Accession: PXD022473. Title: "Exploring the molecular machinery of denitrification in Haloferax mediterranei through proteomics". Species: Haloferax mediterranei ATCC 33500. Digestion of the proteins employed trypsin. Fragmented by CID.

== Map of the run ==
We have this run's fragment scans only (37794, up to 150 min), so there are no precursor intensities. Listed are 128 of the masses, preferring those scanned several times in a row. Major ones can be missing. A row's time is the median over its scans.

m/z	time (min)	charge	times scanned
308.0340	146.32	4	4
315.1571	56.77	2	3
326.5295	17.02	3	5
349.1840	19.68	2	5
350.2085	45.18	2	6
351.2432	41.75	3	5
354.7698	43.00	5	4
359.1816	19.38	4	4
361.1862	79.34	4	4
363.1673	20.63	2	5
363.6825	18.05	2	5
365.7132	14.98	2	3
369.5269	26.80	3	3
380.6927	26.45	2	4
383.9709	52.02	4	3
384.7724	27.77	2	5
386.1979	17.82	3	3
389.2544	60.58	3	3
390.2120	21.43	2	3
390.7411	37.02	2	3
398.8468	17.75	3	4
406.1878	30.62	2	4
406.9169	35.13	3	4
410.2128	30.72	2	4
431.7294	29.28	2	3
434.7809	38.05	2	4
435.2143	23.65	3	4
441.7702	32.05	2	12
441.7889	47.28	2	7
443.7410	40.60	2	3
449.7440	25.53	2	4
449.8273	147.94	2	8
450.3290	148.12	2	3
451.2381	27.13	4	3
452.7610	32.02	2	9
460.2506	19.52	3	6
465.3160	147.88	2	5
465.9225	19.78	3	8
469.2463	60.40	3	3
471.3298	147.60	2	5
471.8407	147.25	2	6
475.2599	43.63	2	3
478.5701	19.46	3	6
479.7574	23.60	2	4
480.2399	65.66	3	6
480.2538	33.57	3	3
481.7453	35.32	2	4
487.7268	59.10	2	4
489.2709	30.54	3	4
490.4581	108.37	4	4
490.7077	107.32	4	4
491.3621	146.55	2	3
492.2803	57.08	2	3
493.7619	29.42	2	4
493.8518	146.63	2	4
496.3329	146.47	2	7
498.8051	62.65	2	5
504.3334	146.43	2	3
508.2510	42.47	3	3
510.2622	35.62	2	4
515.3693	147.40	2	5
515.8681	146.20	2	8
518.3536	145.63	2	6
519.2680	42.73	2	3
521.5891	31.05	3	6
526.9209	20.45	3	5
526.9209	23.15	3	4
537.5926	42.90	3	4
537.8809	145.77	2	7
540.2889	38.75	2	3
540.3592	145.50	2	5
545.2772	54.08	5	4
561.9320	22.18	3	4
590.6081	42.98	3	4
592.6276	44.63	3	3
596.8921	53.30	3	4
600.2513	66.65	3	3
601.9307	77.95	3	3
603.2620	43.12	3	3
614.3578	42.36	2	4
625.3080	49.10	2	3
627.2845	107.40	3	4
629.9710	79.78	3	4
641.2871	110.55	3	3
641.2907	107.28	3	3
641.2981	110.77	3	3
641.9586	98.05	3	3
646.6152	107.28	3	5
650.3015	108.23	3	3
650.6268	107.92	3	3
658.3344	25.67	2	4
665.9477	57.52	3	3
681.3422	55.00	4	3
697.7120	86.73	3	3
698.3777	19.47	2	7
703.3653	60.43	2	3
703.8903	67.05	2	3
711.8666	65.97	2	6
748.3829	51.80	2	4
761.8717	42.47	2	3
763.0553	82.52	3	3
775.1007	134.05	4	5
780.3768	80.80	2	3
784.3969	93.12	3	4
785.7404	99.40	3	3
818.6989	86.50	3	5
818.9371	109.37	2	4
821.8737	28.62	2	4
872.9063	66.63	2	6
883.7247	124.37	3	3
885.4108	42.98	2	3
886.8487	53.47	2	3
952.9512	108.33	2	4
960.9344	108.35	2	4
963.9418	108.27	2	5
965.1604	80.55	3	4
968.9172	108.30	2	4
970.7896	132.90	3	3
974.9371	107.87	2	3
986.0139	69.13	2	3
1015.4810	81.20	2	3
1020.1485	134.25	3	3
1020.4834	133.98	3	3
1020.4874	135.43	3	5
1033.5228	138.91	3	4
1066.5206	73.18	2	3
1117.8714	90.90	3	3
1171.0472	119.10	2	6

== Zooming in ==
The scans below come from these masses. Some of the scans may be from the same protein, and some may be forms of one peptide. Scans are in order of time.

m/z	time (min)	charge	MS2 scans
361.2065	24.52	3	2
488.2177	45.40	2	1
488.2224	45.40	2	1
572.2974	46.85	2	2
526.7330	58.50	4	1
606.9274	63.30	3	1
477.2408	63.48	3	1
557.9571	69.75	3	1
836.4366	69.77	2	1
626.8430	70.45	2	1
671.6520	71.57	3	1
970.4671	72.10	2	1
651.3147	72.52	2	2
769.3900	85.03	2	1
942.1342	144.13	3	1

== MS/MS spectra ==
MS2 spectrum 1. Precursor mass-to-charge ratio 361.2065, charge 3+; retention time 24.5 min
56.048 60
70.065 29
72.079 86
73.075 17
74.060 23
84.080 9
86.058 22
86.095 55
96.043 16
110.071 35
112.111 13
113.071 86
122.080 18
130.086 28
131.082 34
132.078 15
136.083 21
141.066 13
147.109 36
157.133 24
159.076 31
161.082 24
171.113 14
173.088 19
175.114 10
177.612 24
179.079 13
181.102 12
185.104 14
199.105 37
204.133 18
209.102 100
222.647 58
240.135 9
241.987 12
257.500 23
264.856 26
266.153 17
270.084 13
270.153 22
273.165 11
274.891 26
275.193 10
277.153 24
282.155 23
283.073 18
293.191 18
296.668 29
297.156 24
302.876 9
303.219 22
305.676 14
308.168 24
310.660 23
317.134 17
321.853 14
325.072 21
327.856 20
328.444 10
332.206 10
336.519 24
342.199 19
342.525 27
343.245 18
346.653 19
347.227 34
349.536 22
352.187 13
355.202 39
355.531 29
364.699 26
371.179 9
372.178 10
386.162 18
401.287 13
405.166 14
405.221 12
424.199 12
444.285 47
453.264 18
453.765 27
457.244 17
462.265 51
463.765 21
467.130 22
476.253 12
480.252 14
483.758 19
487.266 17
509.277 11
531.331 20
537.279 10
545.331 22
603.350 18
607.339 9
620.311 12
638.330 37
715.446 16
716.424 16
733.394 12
What it could be:
#1 GTAHLGTPTVK [confident, 99%]
From: Dimethyl sulfoxide reductase (dmsA, I3R6N6)
Annotated peaks: [(70.065, "imm(P)"), (72.079, "imm(V)"), (74.060, "y1 2+"), (84.080, "imm(K-NH3)"), (86.095, "imm(L/I)"), (110.071, "imm(H)"), (130.086, "y1-NH3"), (131.082, "a2"), (141.066, "b2-H2O"), (159.076, "b2"), (222.647, "y4 2+"), (273.165, "y5 2+"), (310.660, "b7-H2O 2+"), (342.199, "y10 3+"), (347.227, "y3"), (355.202, "prec-H2O 3+"), (355.531, "prec-NH3 3+"), (444.285, "y4"), (453.264, "y9-H2O 2+"), (462.265, "y9 2+"), (480.252, "b5"), (537.279, "b6"), (545.331, "y5"), (620.311, "b7-H2O"), (638.330, "b7"), (715.446, "y7")]

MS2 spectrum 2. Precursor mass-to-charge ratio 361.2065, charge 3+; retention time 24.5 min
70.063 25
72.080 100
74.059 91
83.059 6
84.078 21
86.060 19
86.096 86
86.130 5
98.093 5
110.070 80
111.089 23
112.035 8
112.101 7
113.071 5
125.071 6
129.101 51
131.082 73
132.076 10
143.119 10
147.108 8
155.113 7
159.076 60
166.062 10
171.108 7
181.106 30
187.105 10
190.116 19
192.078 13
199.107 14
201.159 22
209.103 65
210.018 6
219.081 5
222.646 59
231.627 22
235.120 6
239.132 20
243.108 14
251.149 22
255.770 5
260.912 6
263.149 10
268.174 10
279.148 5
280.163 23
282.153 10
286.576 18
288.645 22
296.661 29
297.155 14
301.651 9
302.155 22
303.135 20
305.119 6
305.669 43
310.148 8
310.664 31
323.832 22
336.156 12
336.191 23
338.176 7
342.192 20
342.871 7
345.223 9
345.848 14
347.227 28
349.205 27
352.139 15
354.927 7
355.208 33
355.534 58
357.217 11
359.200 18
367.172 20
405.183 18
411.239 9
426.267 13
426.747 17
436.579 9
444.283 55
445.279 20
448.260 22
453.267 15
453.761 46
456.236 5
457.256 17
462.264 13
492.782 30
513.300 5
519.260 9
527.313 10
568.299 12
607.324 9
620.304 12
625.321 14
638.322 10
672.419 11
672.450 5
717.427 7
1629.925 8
The same precursor as scan 1 and at about the same time. Shared peaks include that scan's b2, b7, y1 2+, y3, y4, y4 2+ and y9 2+.
What it could be:
#1 GTAHLGTPTVK [confident, 99%]
From: Dimethyl sulfoxide reductase (dmsA, I3R6N6)
Annotated peaks: [(70.063, "imm(P)"), (72.080, "imm(V)"), (74.059, "y1 2+"), (86.096, "imm(L/I)"), (110.070, "imm(H)"), (129.101, "y1-H2O"), (131.082, "a2"), (159.076, "b2"), (181.106, "internal AH-CO"), (199.107, "internal TP"), (209.103, "internal AH"), (222.646, "y4 2+"), (231.627, "b5-H2O 2+"), (251.149, "internal HL"), (310.148, "internal TAH"), (310.664, "b7-H2O 2+"), (347.227, "y3"), (355.208, "prec-H2O 3+"), (355.534, "prec-NH3 3+"), (367.172, "b4"), (426.267, "y4-H2O"), (426.747, "y8 2+"), (444.283, "y4"), (453.267, "y9-H2O 2+"), (453.761, "y9-NH3 2+"), (462.264, "y9 2+"), (519.260, "b6-H2O"), (527.313, "y5-H2O"), (620.304, "b7-H2O"), (638.322, "b7")]

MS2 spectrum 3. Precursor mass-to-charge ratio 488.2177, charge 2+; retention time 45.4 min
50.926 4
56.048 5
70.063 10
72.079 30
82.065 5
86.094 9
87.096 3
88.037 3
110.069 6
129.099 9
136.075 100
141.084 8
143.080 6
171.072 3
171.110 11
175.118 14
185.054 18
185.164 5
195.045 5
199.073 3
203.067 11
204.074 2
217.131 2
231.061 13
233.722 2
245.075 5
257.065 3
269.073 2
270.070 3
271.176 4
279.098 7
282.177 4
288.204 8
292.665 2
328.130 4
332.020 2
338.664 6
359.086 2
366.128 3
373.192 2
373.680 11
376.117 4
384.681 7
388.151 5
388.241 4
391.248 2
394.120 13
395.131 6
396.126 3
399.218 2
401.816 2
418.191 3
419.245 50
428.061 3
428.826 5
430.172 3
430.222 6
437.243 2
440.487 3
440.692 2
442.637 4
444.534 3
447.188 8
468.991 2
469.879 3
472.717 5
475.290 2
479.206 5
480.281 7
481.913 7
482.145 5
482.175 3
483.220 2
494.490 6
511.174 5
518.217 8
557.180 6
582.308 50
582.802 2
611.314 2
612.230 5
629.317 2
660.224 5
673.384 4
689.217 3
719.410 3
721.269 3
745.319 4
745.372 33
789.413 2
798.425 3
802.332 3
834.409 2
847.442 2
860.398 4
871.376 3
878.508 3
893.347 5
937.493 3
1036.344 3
What it could be:
#1 DDYYMIR [confident, 99%]
From: Dimethyl sulfoxide reductase (dmsA, I3R6N6)
Annotated peaks: [(86.094, "imm(L/I)"), (136.075, "imm(Y)"), (175.118, "y1"), (203.067, "a2"), (231.061, "b2"), (271.176, "y2-NH3"), (279.098, "internal DY"), (288.204, "y2"), (366.128, "a3"), (373.192, "y5 2+"), (376.117, "b3-H2O"), (394.120, "b3"), (419.245, "y3"), (479.206, "prec-H2O 2+"), (557.180, "b4"), (582.308, "y4"), (745.372, "y5"), (860.398, "y6")]

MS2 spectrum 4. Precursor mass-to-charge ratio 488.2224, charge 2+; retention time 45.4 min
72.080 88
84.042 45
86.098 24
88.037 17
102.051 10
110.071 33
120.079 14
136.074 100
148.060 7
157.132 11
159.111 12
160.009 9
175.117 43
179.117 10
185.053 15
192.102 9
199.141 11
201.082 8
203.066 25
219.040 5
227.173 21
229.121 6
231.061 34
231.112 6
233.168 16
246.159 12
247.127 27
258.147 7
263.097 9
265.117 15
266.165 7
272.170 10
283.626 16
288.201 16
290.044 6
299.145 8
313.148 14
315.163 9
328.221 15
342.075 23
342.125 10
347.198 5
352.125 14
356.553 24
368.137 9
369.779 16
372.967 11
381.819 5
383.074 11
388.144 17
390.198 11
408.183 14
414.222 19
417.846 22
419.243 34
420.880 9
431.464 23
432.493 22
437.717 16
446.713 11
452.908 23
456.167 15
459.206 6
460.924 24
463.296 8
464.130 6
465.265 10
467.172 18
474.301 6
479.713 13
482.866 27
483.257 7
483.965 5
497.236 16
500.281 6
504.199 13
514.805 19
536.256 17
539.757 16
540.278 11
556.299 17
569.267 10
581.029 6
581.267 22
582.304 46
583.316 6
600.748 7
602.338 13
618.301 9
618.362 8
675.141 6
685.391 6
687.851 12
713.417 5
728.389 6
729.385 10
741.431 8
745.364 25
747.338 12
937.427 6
Same precursor as scan 3 and at about the same time. Shared peaks include scan 3's b2, y1, y2, y3, y4 and y5.
What it could be:
#1 DDYYMIR [fairly confident, 90%]
From: Dimethyl sulfoxide reductase (dmsA, I3R6N6)
Annotated peaks: [(86.098, "imm(L/I)"), (88.037, "a1"), (136.074, "imm(Y)"), (175.117, "y1"), (203.066, "a2"), (231.061, "b2"), (288.201, "y2"), (419.243, "y3"), (582.304, "y4"), (745.364, "y5")]

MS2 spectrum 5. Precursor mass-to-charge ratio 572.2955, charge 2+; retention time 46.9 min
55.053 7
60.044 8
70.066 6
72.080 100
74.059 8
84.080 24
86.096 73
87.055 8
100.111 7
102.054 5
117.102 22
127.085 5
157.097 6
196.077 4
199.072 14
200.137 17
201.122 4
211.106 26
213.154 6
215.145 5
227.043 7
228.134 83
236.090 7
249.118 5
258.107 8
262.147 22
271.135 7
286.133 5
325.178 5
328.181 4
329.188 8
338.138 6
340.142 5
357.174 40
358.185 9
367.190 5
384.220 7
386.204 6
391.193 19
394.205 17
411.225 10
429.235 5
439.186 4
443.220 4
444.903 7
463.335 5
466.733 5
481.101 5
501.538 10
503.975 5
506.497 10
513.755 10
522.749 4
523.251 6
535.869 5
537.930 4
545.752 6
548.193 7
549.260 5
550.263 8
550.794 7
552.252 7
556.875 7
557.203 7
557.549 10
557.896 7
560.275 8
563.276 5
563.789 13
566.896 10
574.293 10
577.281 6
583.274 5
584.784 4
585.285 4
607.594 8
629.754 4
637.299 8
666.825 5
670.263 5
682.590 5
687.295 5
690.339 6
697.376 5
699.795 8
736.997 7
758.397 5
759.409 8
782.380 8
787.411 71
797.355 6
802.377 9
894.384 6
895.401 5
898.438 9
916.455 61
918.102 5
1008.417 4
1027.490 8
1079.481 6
What it could be:
#1 VQEPLWESR [confident, 99%]
From: Dimethyl sulfoxide reductase (dmsA, I3R6N6)
Annotated peaks: [(60.044, "imm(S)"), (70.066, "imm(P)"), (72.080, "imm(V)"), (86.096, "imm(L/I)"), (102.054, "imm(E)"), (200.137, "a2"), (211.106, "b2-NH3"), (228.134, "b2"), (258.107, "internal QE"), (262.147, "y2"), (329.188, "a3"), (357.174, "b3"), (391.193, "y3"), (394.205, "y6 2+"), (513.755, "y8-H2O 2+"), (522.749, "y8 2+"), (563.789, "prec-NH3 2+"), (577.281, "y4"), (787.411, "y6"), (898.438, "y7-H2O"), (916.455, "y7"), (1027.490, "y8-NH3")]

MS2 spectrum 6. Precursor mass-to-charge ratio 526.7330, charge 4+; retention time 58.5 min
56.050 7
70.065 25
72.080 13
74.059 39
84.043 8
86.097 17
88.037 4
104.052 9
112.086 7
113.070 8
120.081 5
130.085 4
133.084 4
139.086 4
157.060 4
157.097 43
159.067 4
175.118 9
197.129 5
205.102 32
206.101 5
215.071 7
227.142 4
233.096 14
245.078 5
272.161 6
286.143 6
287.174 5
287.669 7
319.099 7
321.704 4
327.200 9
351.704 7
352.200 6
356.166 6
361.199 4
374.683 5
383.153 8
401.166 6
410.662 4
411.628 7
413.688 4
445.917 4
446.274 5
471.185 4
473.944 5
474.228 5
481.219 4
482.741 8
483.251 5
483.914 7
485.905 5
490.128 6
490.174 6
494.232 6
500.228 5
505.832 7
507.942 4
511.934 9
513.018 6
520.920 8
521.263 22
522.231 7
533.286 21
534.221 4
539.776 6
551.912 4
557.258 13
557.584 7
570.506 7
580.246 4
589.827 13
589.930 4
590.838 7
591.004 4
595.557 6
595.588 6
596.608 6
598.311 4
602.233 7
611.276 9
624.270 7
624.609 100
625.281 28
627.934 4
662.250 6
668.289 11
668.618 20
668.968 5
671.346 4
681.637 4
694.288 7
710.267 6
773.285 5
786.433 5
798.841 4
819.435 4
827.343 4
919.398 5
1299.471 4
What it could be:
#1 TMSDGDDRFDFDELRER [tentative, 60%]
#2 something unlisted [tentative, 40%]
From: Dimethyl sulfoxide reductase (dmsA, I3R6N6), if the peptide is right
Annotated peaks: [(74.059, "a1"), (84.043, "imm(E-H2O)"), (86.097, "imm(L/I)"), (104.052, "imm(M)"), (112.086, "imm(R-NH3)"), (120.081, "imm(F)"), (175.118, "y1"), (205.102, "a2"), (233.096, "b2"), (287.174, "y4 2+"), (351.704, "y5 2+"), (474.228, "y7-NH3 2+"), (482.741, "y7 2+"), (522.231, "prec-H2O 4+"), (557.258, "y13 3+"), (595.588, "y14 3+"), (624.609, "y15 3+"), (668.289, "y16 3+"), (668.618, "y16 3+ isotope")]

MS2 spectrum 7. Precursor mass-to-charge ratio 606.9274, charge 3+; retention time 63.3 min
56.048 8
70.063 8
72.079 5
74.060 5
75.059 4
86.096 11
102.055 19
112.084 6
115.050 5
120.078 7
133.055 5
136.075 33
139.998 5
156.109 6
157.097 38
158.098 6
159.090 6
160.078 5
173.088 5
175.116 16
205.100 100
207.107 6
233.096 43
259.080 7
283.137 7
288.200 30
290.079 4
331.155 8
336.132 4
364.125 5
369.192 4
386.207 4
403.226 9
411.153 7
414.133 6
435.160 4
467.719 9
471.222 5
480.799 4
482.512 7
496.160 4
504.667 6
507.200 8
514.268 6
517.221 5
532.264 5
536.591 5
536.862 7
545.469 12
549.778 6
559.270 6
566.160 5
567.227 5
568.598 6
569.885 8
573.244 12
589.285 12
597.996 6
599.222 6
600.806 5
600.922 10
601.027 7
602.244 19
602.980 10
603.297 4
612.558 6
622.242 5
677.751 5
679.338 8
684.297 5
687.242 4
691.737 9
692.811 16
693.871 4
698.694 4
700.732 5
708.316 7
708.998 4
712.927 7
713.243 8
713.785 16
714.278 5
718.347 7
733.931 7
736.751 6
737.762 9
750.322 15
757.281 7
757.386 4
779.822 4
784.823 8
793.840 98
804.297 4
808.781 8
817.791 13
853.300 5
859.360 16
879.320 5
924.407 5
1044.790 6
What it could be:
#1 TMSDGDDRFDFDELR [confident, 99%]
From: Dimethyl sulfoxide reductase (dmsA, I3R6N6)
Annotated peaks: [(74.060, "a1"), (86.096, "imm(L/I)"), (102.055, "imm(E)"), (175.116, "y1"), (205.100, "a2"), (233.096, "b2"), (288.200, "y2"), (435.160, "b4"), (471.222, "y7 2+"), (514.268, "y4-H2O"), (532.264, "y4"), (573.244, "y14 3+"), (600.922, "prec-H2O 3+"), (679.338, "y5"), (684.297, "y11-NH3 2+"), (692.811, "y11 2+"), (750.322, "y12 2+"), (757.281, "b13-H2O 2+"), (784.823, "y13-H2O 2+"), (793.840, "y13 2+"), (859.360, "y14 2+"), (924.407, "y7-NH3")]

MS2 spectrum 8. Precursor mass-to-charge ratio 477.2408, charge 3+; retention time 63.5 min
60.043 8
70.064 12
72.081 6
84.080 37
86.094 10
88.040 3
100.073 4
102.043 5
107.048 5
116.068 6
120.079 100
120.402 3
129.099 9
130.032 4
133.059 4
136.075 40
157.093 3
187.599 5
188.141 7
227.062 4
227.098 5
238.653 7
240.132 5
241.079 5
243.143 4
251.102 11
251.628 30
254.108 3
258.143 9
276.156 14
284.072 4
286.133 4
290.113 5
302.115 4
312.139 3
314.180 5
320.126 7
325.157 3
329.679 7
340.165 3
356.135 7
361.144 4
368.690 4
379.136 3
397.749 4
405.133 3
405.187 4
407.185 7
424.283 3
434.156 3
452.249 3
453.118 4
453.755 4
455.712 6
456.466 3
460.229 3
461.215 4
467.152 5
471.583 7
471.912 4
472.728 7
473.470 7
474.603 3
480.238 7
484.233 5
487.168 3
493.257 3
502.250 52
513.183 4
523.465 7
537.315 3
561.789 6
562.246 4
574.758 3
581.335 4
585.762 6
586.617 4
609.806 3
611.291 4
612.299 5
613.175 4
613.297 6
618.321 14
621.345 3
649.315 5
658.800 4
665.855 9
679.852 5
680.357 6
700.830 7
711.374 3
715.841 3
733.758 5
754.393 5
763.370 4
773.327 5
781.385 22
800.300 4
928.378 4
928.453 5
What it could be:
#1 KLGFGDYFPEEK [fairly confident, 90%]
From: Dimethyl sulfoxide reductase (dmsA, I3R6N6)
Annotated peaks: [(70.064, "imm(P)"), (84.080, "imm(K-NH3)"), (86.094, "imm(L/I)"), (88.040, "imm(D)"), (120.079, "imm(F)"), (136.075, "imm(Y)"), (243.143, "b5-H2O 2+"), (251.628, "y4 2+"), (258.143, "y2-H2O"), (276.156, "y2"), (484.233, "y4-H2O"), (502.250, "y4"), (585.762, "y10-H2O 2+"), (618.321, "b6"), (649.315, "y5"), (763.370, "b7-H2O"), (781.385, "b7"), (928.453, "b8")]

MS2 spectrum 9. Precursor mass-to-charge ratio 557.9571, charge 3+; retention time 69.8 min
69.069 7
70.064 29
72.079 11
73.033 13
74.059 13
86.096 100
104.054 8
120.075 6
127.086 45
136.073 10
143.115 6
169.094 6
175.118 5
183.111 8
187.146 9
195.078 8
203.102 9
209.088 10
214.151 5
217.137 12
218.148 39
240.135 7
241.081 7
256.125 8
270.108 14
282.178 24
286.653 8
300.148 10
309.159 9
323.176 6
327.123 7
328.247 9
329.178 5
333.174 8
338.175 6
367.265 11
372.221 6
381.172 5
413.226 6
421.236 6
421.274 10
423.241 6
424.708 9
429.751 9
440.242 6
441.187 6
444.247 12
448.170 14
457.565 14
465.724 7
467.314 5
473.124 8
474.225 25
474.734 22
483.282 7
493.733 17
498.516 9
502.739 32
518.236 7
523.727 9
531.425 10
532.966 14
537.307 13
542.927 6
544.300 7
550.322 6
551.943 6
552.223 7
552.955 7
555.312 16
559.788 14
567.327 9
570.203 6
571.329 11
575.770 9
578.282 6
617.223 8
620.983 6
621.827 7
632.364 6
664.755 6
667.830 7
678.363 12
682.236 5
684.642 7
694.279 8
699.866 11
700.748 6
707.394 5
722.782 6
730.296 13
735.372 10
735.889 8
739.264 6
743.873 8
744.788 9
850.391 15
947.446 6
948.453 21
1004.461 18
What it could be:
#1 TTAPALIGPDGTMLDAK [confident, 99%]
From: Dimethyl sulfoxide reductase (dmsA, I3R6N6)
Annotated peaks: [(70.064, "imm(P)"), (74.059, "y1 2+"), (86.096, "imm(L/I)"), (104.054, "imm(M)"), (203.102, "b2"), (218.148, "y2"), (240.135, "internal APA"), (256.125, "b3-H2O"), (270.108, "internal GPD"), (282.178, "internal PAL"), (333.174, "y3"), (465.724, "y9-NH3 2+"), (474.225, "y9 2+"), (493.733, "y10-H2O 2+"), (502.739, "y10 2+"), (537.307, "b6-H2O"), (551.943, "prec-H2O 3+"), (555.312, "b6"), (699.866, "y14 2+"), (707.394, "b8-H2O"), (735.372, "y7"), (850.391, "y8"), (947.446, "y9"), (1004.461, "y10")]

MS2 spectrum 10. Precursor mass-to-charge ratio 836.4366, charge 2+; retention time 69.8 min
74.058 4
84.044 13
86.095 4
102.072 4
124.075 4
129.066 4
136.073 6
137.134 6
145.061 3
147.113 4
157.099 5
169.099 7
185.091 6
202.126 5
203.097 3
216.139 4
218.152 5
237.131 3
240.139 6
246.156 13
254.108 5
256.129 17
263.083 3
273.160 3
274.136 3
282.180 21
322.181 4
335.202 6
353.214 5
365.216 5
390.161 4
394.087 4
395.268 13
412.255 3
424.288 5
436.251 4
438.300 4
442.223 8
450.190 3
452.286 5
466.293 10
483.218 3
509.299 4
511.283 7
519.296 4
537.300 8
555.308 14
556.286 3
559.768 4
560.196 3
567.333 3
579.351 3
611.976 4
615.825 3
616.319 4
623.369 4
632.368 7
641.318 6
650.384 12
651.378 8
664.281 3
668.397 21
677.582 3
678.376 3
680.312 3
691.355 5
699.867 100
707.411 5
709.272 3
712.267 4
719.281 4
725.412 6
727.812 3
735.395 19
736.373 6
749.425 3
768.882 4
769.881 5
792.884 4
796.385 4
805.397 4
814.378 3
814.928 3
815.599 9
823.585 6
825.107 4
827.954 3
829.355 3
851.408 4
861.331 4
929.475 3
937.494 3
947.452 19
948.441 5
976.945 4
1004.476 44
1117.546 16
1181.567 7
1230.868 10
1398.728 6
Same neutral mass as scan 9, in a different charge state and at about the same time. The peaks in common include scan 9's b6, y2, y9, y10 and y14 2+.
What it could be:
#1 TTAPALIGPDGTMLDAK [confident, 99%]
From: Dimethyl sulfoxide reductase (dmsA, I3R6N6)
Annotated peaks: [(86.095, "imm(L/I)"), (147.113, "y1"), (185.091, "b2-H2O"), (218.152, "y2"), (256.129, "b3-H2O"), (274.136, "b3"), (282.180, "internal PAL"), (442.223, "b5"), (452.286, "internal PALIG"), (537.300, "b6-H2O"), (555.308, "b6"), (615.825, "y12 2+"), (650.384, "b7-H2O"), (668.397, "b7"), (691.355, "y14-NH3 2+"), (699.867, "y14 2+"), (707.411, "b8-H2O"), (725.412, "b8"), (735.395, "y15 2+"), (937.494, "b10"), (947.452, "y9"), (1004.476, "y10"), (1117.546, "y11"), (1398.728, "y14")]

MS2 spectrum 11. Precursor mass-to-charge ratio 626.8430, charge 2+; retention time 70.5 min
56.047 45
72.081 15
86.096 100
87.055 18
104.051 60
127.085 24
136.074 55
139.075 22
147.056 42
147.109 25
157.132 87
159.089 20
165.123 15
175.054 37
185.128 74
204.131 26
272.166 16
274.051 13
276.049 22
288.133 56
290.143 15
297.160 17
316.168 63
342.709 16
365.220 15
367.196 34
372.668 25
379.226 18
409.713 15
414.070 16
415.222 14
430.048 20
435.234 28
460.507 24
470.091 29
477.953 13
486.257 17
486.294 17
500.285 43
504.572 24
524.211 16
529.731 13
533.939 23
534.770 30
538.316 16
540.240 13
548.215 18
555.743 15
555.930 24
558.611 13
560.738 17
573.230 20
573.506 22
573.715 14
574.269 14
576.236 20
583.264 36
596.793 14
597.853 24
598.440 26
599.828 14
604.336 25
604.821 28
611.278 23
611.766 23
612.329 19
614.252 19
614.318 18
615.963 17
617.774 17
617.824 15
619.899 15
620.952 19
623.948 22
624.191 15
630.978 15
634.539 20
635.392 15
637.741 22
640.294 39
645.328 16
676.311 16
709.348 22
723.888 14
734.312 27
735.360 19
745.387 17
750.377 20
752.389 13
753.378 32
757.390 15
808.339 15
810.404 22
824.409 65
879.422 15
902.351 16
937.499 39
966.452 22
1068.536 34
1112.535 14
What it could be:
#1 AIMLALTGDYGK [fairly confident, 90%]
From: Dimethyl sulfoxide reductase (dmsA, I3R6N6)
Annotated peaks: [(86.096, "imm(L/I)"), (104.051, "imm(M)"), (136.074, "imm(Y)"), (157.132, "a2"), (185.128, "b2"), (204.131, "y2"), (316.168, "b3"), (367.196, "y3"), (500.285, "b5"), (534.770, "y10 2+"), (617.824, "prec-H2O 2+"), (640.294, "y6"), (735.360, "y7-H2O"), (753.378, "y7"), (824.409, "y8"), (937.499, "y9"), (1068.536, "y10")]

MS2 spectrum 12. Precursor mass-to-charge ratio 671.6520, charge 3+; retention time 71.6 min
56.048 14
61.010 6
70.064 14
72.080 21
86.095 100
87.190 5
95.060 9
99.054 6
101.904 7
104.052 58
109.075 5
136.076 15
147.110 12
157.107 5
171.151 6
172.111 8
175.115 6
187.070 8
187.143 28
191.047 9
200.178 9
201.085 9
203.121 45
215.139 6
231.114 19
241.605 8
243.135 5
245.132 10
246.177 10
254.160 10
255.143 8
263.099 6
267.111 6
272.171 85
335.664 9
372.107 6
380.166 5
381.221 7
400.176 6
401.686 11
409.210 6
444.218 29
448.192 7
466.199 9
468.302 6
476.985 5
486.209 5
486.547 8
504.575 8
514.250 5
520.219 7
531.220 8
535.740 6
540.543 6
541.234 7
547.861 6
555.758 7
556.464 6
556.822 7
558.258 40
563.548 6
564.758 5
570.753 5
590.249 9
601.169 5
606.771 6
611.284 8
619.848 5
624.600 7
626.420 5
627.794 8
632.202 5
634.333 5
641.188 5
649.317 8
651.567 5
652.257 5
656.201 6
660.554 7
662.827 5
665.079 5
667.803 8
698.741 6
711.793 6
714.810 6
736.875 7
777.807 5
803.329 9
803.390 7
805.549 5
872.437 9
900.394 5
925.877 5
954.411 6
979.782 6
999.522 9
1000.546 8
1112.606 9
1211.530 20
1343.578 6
What it could be:
#1 TLYFHEYADAMLNGDPR [fairly confident, 90%]
From: Dimethyl sulfoxide reductase (dmsA, I3R6N6)
Annotated peaks: [(70.064, "imm(P)"), (86.095, "imm(L/I)"), (104.052, "imm(M)"), (136.076, "imm(Y)"), (157.107, "y1-H2O"), (187.143, "a2"), (215.139, "b2"), (254.160, "y2-H2O"), (255.143, "y2-NH3"), (272.171, "y2"), (444.218, "y4"), (486.209, "y9-NH3 2+"), (541.234, "y5-NH3"), (558.258, "y5"), (570.753, "b9 2+"), (1211.530, "b10")]

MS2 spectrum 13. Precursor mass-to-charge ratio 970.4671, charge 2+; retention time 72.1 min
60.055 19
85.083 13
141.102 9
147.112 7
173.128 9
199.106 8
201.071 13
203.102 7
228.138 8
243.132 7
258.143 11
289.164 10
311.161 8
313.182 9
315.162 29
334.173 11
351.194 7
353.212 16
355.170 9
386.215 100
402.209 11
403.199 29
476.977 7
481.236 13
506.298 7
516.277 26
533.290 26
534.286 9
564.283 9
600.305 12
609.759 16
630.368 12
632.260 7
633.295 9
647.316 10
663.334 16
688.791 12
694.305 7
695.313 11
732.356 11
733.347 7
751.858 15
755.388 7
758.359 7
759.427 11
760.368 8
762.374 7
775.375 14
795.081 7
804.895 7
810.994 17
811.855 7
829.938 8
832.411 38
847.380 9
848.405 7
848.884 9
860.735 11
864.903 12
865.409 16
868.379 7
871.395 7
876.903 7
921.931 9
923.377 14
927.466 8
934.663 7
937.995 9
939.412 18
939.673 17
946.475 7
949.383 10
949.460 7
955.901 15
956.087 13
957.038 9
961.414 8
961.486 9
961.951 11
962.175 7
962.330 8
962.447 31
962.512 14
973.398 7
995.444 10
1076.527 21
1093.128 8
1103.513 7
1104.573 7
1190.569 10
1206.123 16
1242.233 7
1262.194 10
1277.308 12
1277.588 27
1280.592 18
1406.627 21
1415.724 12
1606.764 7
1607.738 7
What it could be:
#1 AVYSIESNMLGNQFPNR [confident, 99%]
From: Dimethyl sulfoxide reductase (dmsA, I3R6N6)
Annotated peaks: [(289.164, "y2"), (334.173, "b3"), (386.215, "y3"), (403.199, "b4-H2O"), (506.298, "a5"), (516.277, "b5-H2O"), (533.290, "y4"), (534.286, "b5"), (663.334, "b6"), (695.313, "y12-NH3 2+"), (732.356, "b7-H2O"), (751.858, "y13-NH3 2+"), (758.359, "y6-NH3"), (760.368, "y13 2+"), (775.375, "y6"), (832.411, "y7"), (847.380, "b8-NH3"), (876.903, "y15-NH3 2+"), (961.951, "prec-NH3 2+"), (995.444, "b9"), (1076.527, "y9"), (1190.569, "y10"), (1277.588, "y11"), (1406.627, "y12"), (1606.764, "y14")]

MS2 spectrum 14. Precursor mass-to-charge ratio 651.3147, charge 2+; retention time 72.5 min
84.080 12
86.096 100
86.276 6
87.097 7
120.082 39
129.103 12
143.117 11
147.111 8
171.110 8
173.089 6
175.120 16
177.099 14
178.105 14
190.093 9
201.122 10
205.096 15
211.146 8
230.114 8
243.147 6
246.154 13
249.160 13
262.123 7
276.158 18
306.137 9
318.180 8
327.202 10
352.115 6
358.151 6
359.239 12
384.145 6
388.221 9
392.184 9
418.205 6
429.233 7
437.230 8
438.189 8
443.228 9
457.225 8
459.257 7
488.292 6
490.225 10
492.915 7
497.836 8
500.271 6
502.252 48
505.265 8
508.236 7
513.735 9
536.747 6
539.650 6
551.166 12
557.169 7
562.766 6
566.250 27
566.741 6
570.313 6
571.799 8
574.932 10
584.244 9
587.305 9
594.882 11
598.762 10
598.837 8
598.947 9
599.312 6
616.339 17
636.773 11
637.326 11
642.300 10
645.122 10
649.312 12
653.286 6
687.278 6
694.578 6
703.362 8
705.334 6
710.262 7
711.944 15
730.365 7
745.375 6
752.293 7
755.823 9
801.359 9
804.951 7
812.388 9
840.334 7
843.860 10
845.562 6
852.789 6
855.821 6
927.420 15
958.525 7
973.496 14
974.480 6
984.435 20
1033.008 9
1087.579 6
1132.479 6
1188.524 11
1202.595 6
Against scan 8, the neutral mass is about 128.09 Da lighter. Recurring here: scan 8's y2, y4 and y5. Shifted by that mass: scan 8's b6 to 490.225 (b5 here), b7 to 653.286 (b6 here).
What it could be:
#1 LGFGDYFPEEK [fairly confident, 90%]
From: Dimethyl sulfoxide reductase (dmsA, I3R6N6)
Annotated peaks: [(84.080, "imm(K-NH3)"), (86.096, "imm(L/I)"), (120.082, "imm(F)"), (129.103, "y1-H2O"), (143.117, "a2"), (147.111, "y1"), (171.110, "b2"), (276.158, "y2"), (318.180, "b3"), (490.225, "b5"), (502.252, "y4"), (566.250, "y9 2+"), (642.300, "prec-H2O 2+"), (649.312, "y5"), (653.286, "b6"), (812.388, "y6"), (927.420, "y7"), (984.435, "y8"), (1188.524, "y10")]

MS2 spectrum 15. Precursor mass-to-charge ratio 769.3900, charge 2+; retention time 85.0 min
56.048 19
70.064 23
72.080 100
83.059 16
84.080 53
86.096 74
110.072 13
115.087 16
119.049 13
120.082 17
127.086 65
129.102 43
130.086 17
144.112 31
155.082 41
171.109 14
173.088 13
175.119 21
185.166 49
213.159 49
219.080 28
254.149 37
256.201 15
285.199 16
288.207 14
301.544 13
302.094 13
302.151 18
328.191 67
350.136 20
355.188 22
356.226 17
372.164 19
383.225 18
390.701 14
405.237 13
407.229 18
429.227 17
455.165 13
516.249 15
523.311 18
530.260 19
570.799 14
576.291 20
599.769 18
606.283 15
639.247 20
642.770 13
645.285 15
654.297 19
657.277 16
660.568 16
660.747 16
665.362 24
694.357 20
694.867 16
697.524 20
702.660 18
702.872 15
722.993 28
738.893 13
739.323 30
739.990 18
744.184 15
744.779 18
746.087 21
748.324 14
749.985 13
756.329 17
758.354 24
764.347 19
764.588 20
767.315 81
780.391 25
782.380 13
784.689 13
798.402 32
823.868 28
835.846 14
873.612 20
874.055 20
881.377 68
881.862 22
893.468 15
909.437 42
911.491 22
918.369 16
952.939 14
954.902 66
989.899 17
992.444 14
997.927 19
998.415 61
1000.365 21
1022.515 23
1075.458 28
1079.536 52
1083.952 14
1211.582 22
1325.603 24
What it could be:
#1 VLDMGLEDTEFLR [confident, 99%]
From: Dimethyl sulfoxide reductase (dmsA, I3R6N6)
Annotated peaks: [(72.080, "imm(V)"), (86.096, "imm(L/I)"), (120.082, "imm(F)"), (175.119, "y1"), (185.166, "a2"), (213.159, "b2"), (288.207, "y2"), (302.151, "internal MGL"), (328.191, "b3"), (390.701, "y6 2+"), (516.249, "b5"), (654.297, "y11-H2O 2+"), (665.362, "y5"), (780.391, "y6"), (909.437, "y7"), (1022.515, "y8"), (1079.536, "y9"), (1325.603, "y11")]

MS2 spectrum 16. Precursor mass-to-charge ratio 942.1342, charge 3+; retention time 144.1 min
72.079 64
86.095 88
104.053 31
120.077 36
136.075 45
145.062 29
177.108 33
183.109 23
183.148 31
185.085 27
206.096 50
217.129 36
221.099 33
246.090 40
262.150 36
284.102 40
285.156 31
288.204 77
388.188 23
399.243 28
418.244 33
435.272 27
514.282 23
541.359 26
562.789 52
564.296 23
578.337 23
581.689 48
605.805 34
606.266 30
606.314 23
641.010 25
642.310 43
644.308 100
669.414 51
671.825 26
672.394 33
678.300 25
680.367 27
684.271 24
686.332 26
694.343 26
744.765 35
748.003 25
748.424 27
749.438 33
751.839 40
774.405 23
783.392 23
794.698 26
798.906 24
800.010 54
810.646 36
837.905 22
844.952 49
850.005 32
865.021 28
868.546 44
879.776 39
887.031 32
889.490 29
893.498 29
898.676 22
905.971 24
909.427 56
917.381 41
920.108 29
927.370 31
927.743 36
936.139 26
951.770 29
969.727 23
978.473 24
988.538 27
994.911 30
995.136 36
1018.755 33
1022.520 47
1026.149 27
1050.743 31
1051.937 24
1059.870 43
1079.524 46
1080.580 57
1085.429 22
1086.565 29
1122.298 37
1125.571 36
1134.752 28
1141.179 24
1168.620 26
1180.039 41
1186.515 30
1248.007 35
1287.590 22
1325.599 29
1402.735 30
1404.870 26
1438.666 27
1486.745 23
Against scan 15, this peptide measures about 1286.62 Da heavier. Recurring here: that scan's y2, y7, y8, y9 and y11.
What it could be:
#1 DVHLILGMMNYVLDMGLEDTEFLR [fairly confident, 90%]
From: Dimethyl sulfoxide reductase (dmsA, I3R6N6)
Annotated peaks: [(72.079, "imm(V)"), (86.095, "imm(L/I)"), (104.053, "imm(M)"), (136.075, "imm(Y)"), (288.204, "y2"), (418.244, "y3-NH3"), (435.272, "y3"), (562.789, "b10 2+"), (578.337, "b5"), (644.308, "b11 2+"), (748.424, "b7"), (798.906, "b14-H2O 2+"), (909.427, "y7"), (936.139, "prec-H2O 3+"), (1022.520, "y8"), (1079.524, "y9"), (1325.599, "y11"), (1438.666, "y12")]

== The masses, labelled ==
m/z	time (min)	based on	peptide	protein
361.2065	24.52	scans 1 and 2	GTAHLGTPTVK	dmsA
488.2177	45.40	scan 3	DDYYMIR	dmsA
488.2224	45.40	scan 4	DDYYMIR	dmsA
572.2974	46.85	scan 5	VQEPLWESR	dmsA
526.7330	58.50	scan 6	TMSDGDDRFDFDELRER (uncertain)	dmsA, if the peptide is right
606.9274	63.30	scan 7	TMSDGDDRFDFDELR	dmsA
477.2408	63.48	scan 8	KLGFGDYFPEEK	dmsA
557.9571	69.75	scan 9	TTAPALIGPDGTMLDAK	dmsA
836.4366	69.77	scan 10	TTAPALIGPDGTMLDAK	dmsA
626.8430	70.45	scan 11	AIMLALTGDYGK	dmsA
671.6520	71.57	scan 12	TLYFHEYADAMLNGDPR	dmsA
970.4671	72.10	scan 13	AVYSIESNMLGNQFPNR	dmsA
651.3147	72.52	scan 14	LGFGDYFPEEK	dmsA
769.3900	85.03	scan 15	VLDMGLEDTEFLR	dmsA
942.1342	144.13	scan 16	DVHLILGMMNYVLDMGLEDTEFLR	dmsA

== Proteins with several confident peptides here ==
- Scans 1, 2, 3, 4, 5, 7, 8, 9, 10, 11, 12, 13, 14, 15 and 16: 12 peptides of Dimethyl sulfoxide reductase (dmsA, I3R6N6). These scans cover residues 287-310, 313-329, 439-450, 480-496, 500-516, 574-589, 594-605, 611-625 and 628-638 of its 829 residues. Scan 6 may belong here too.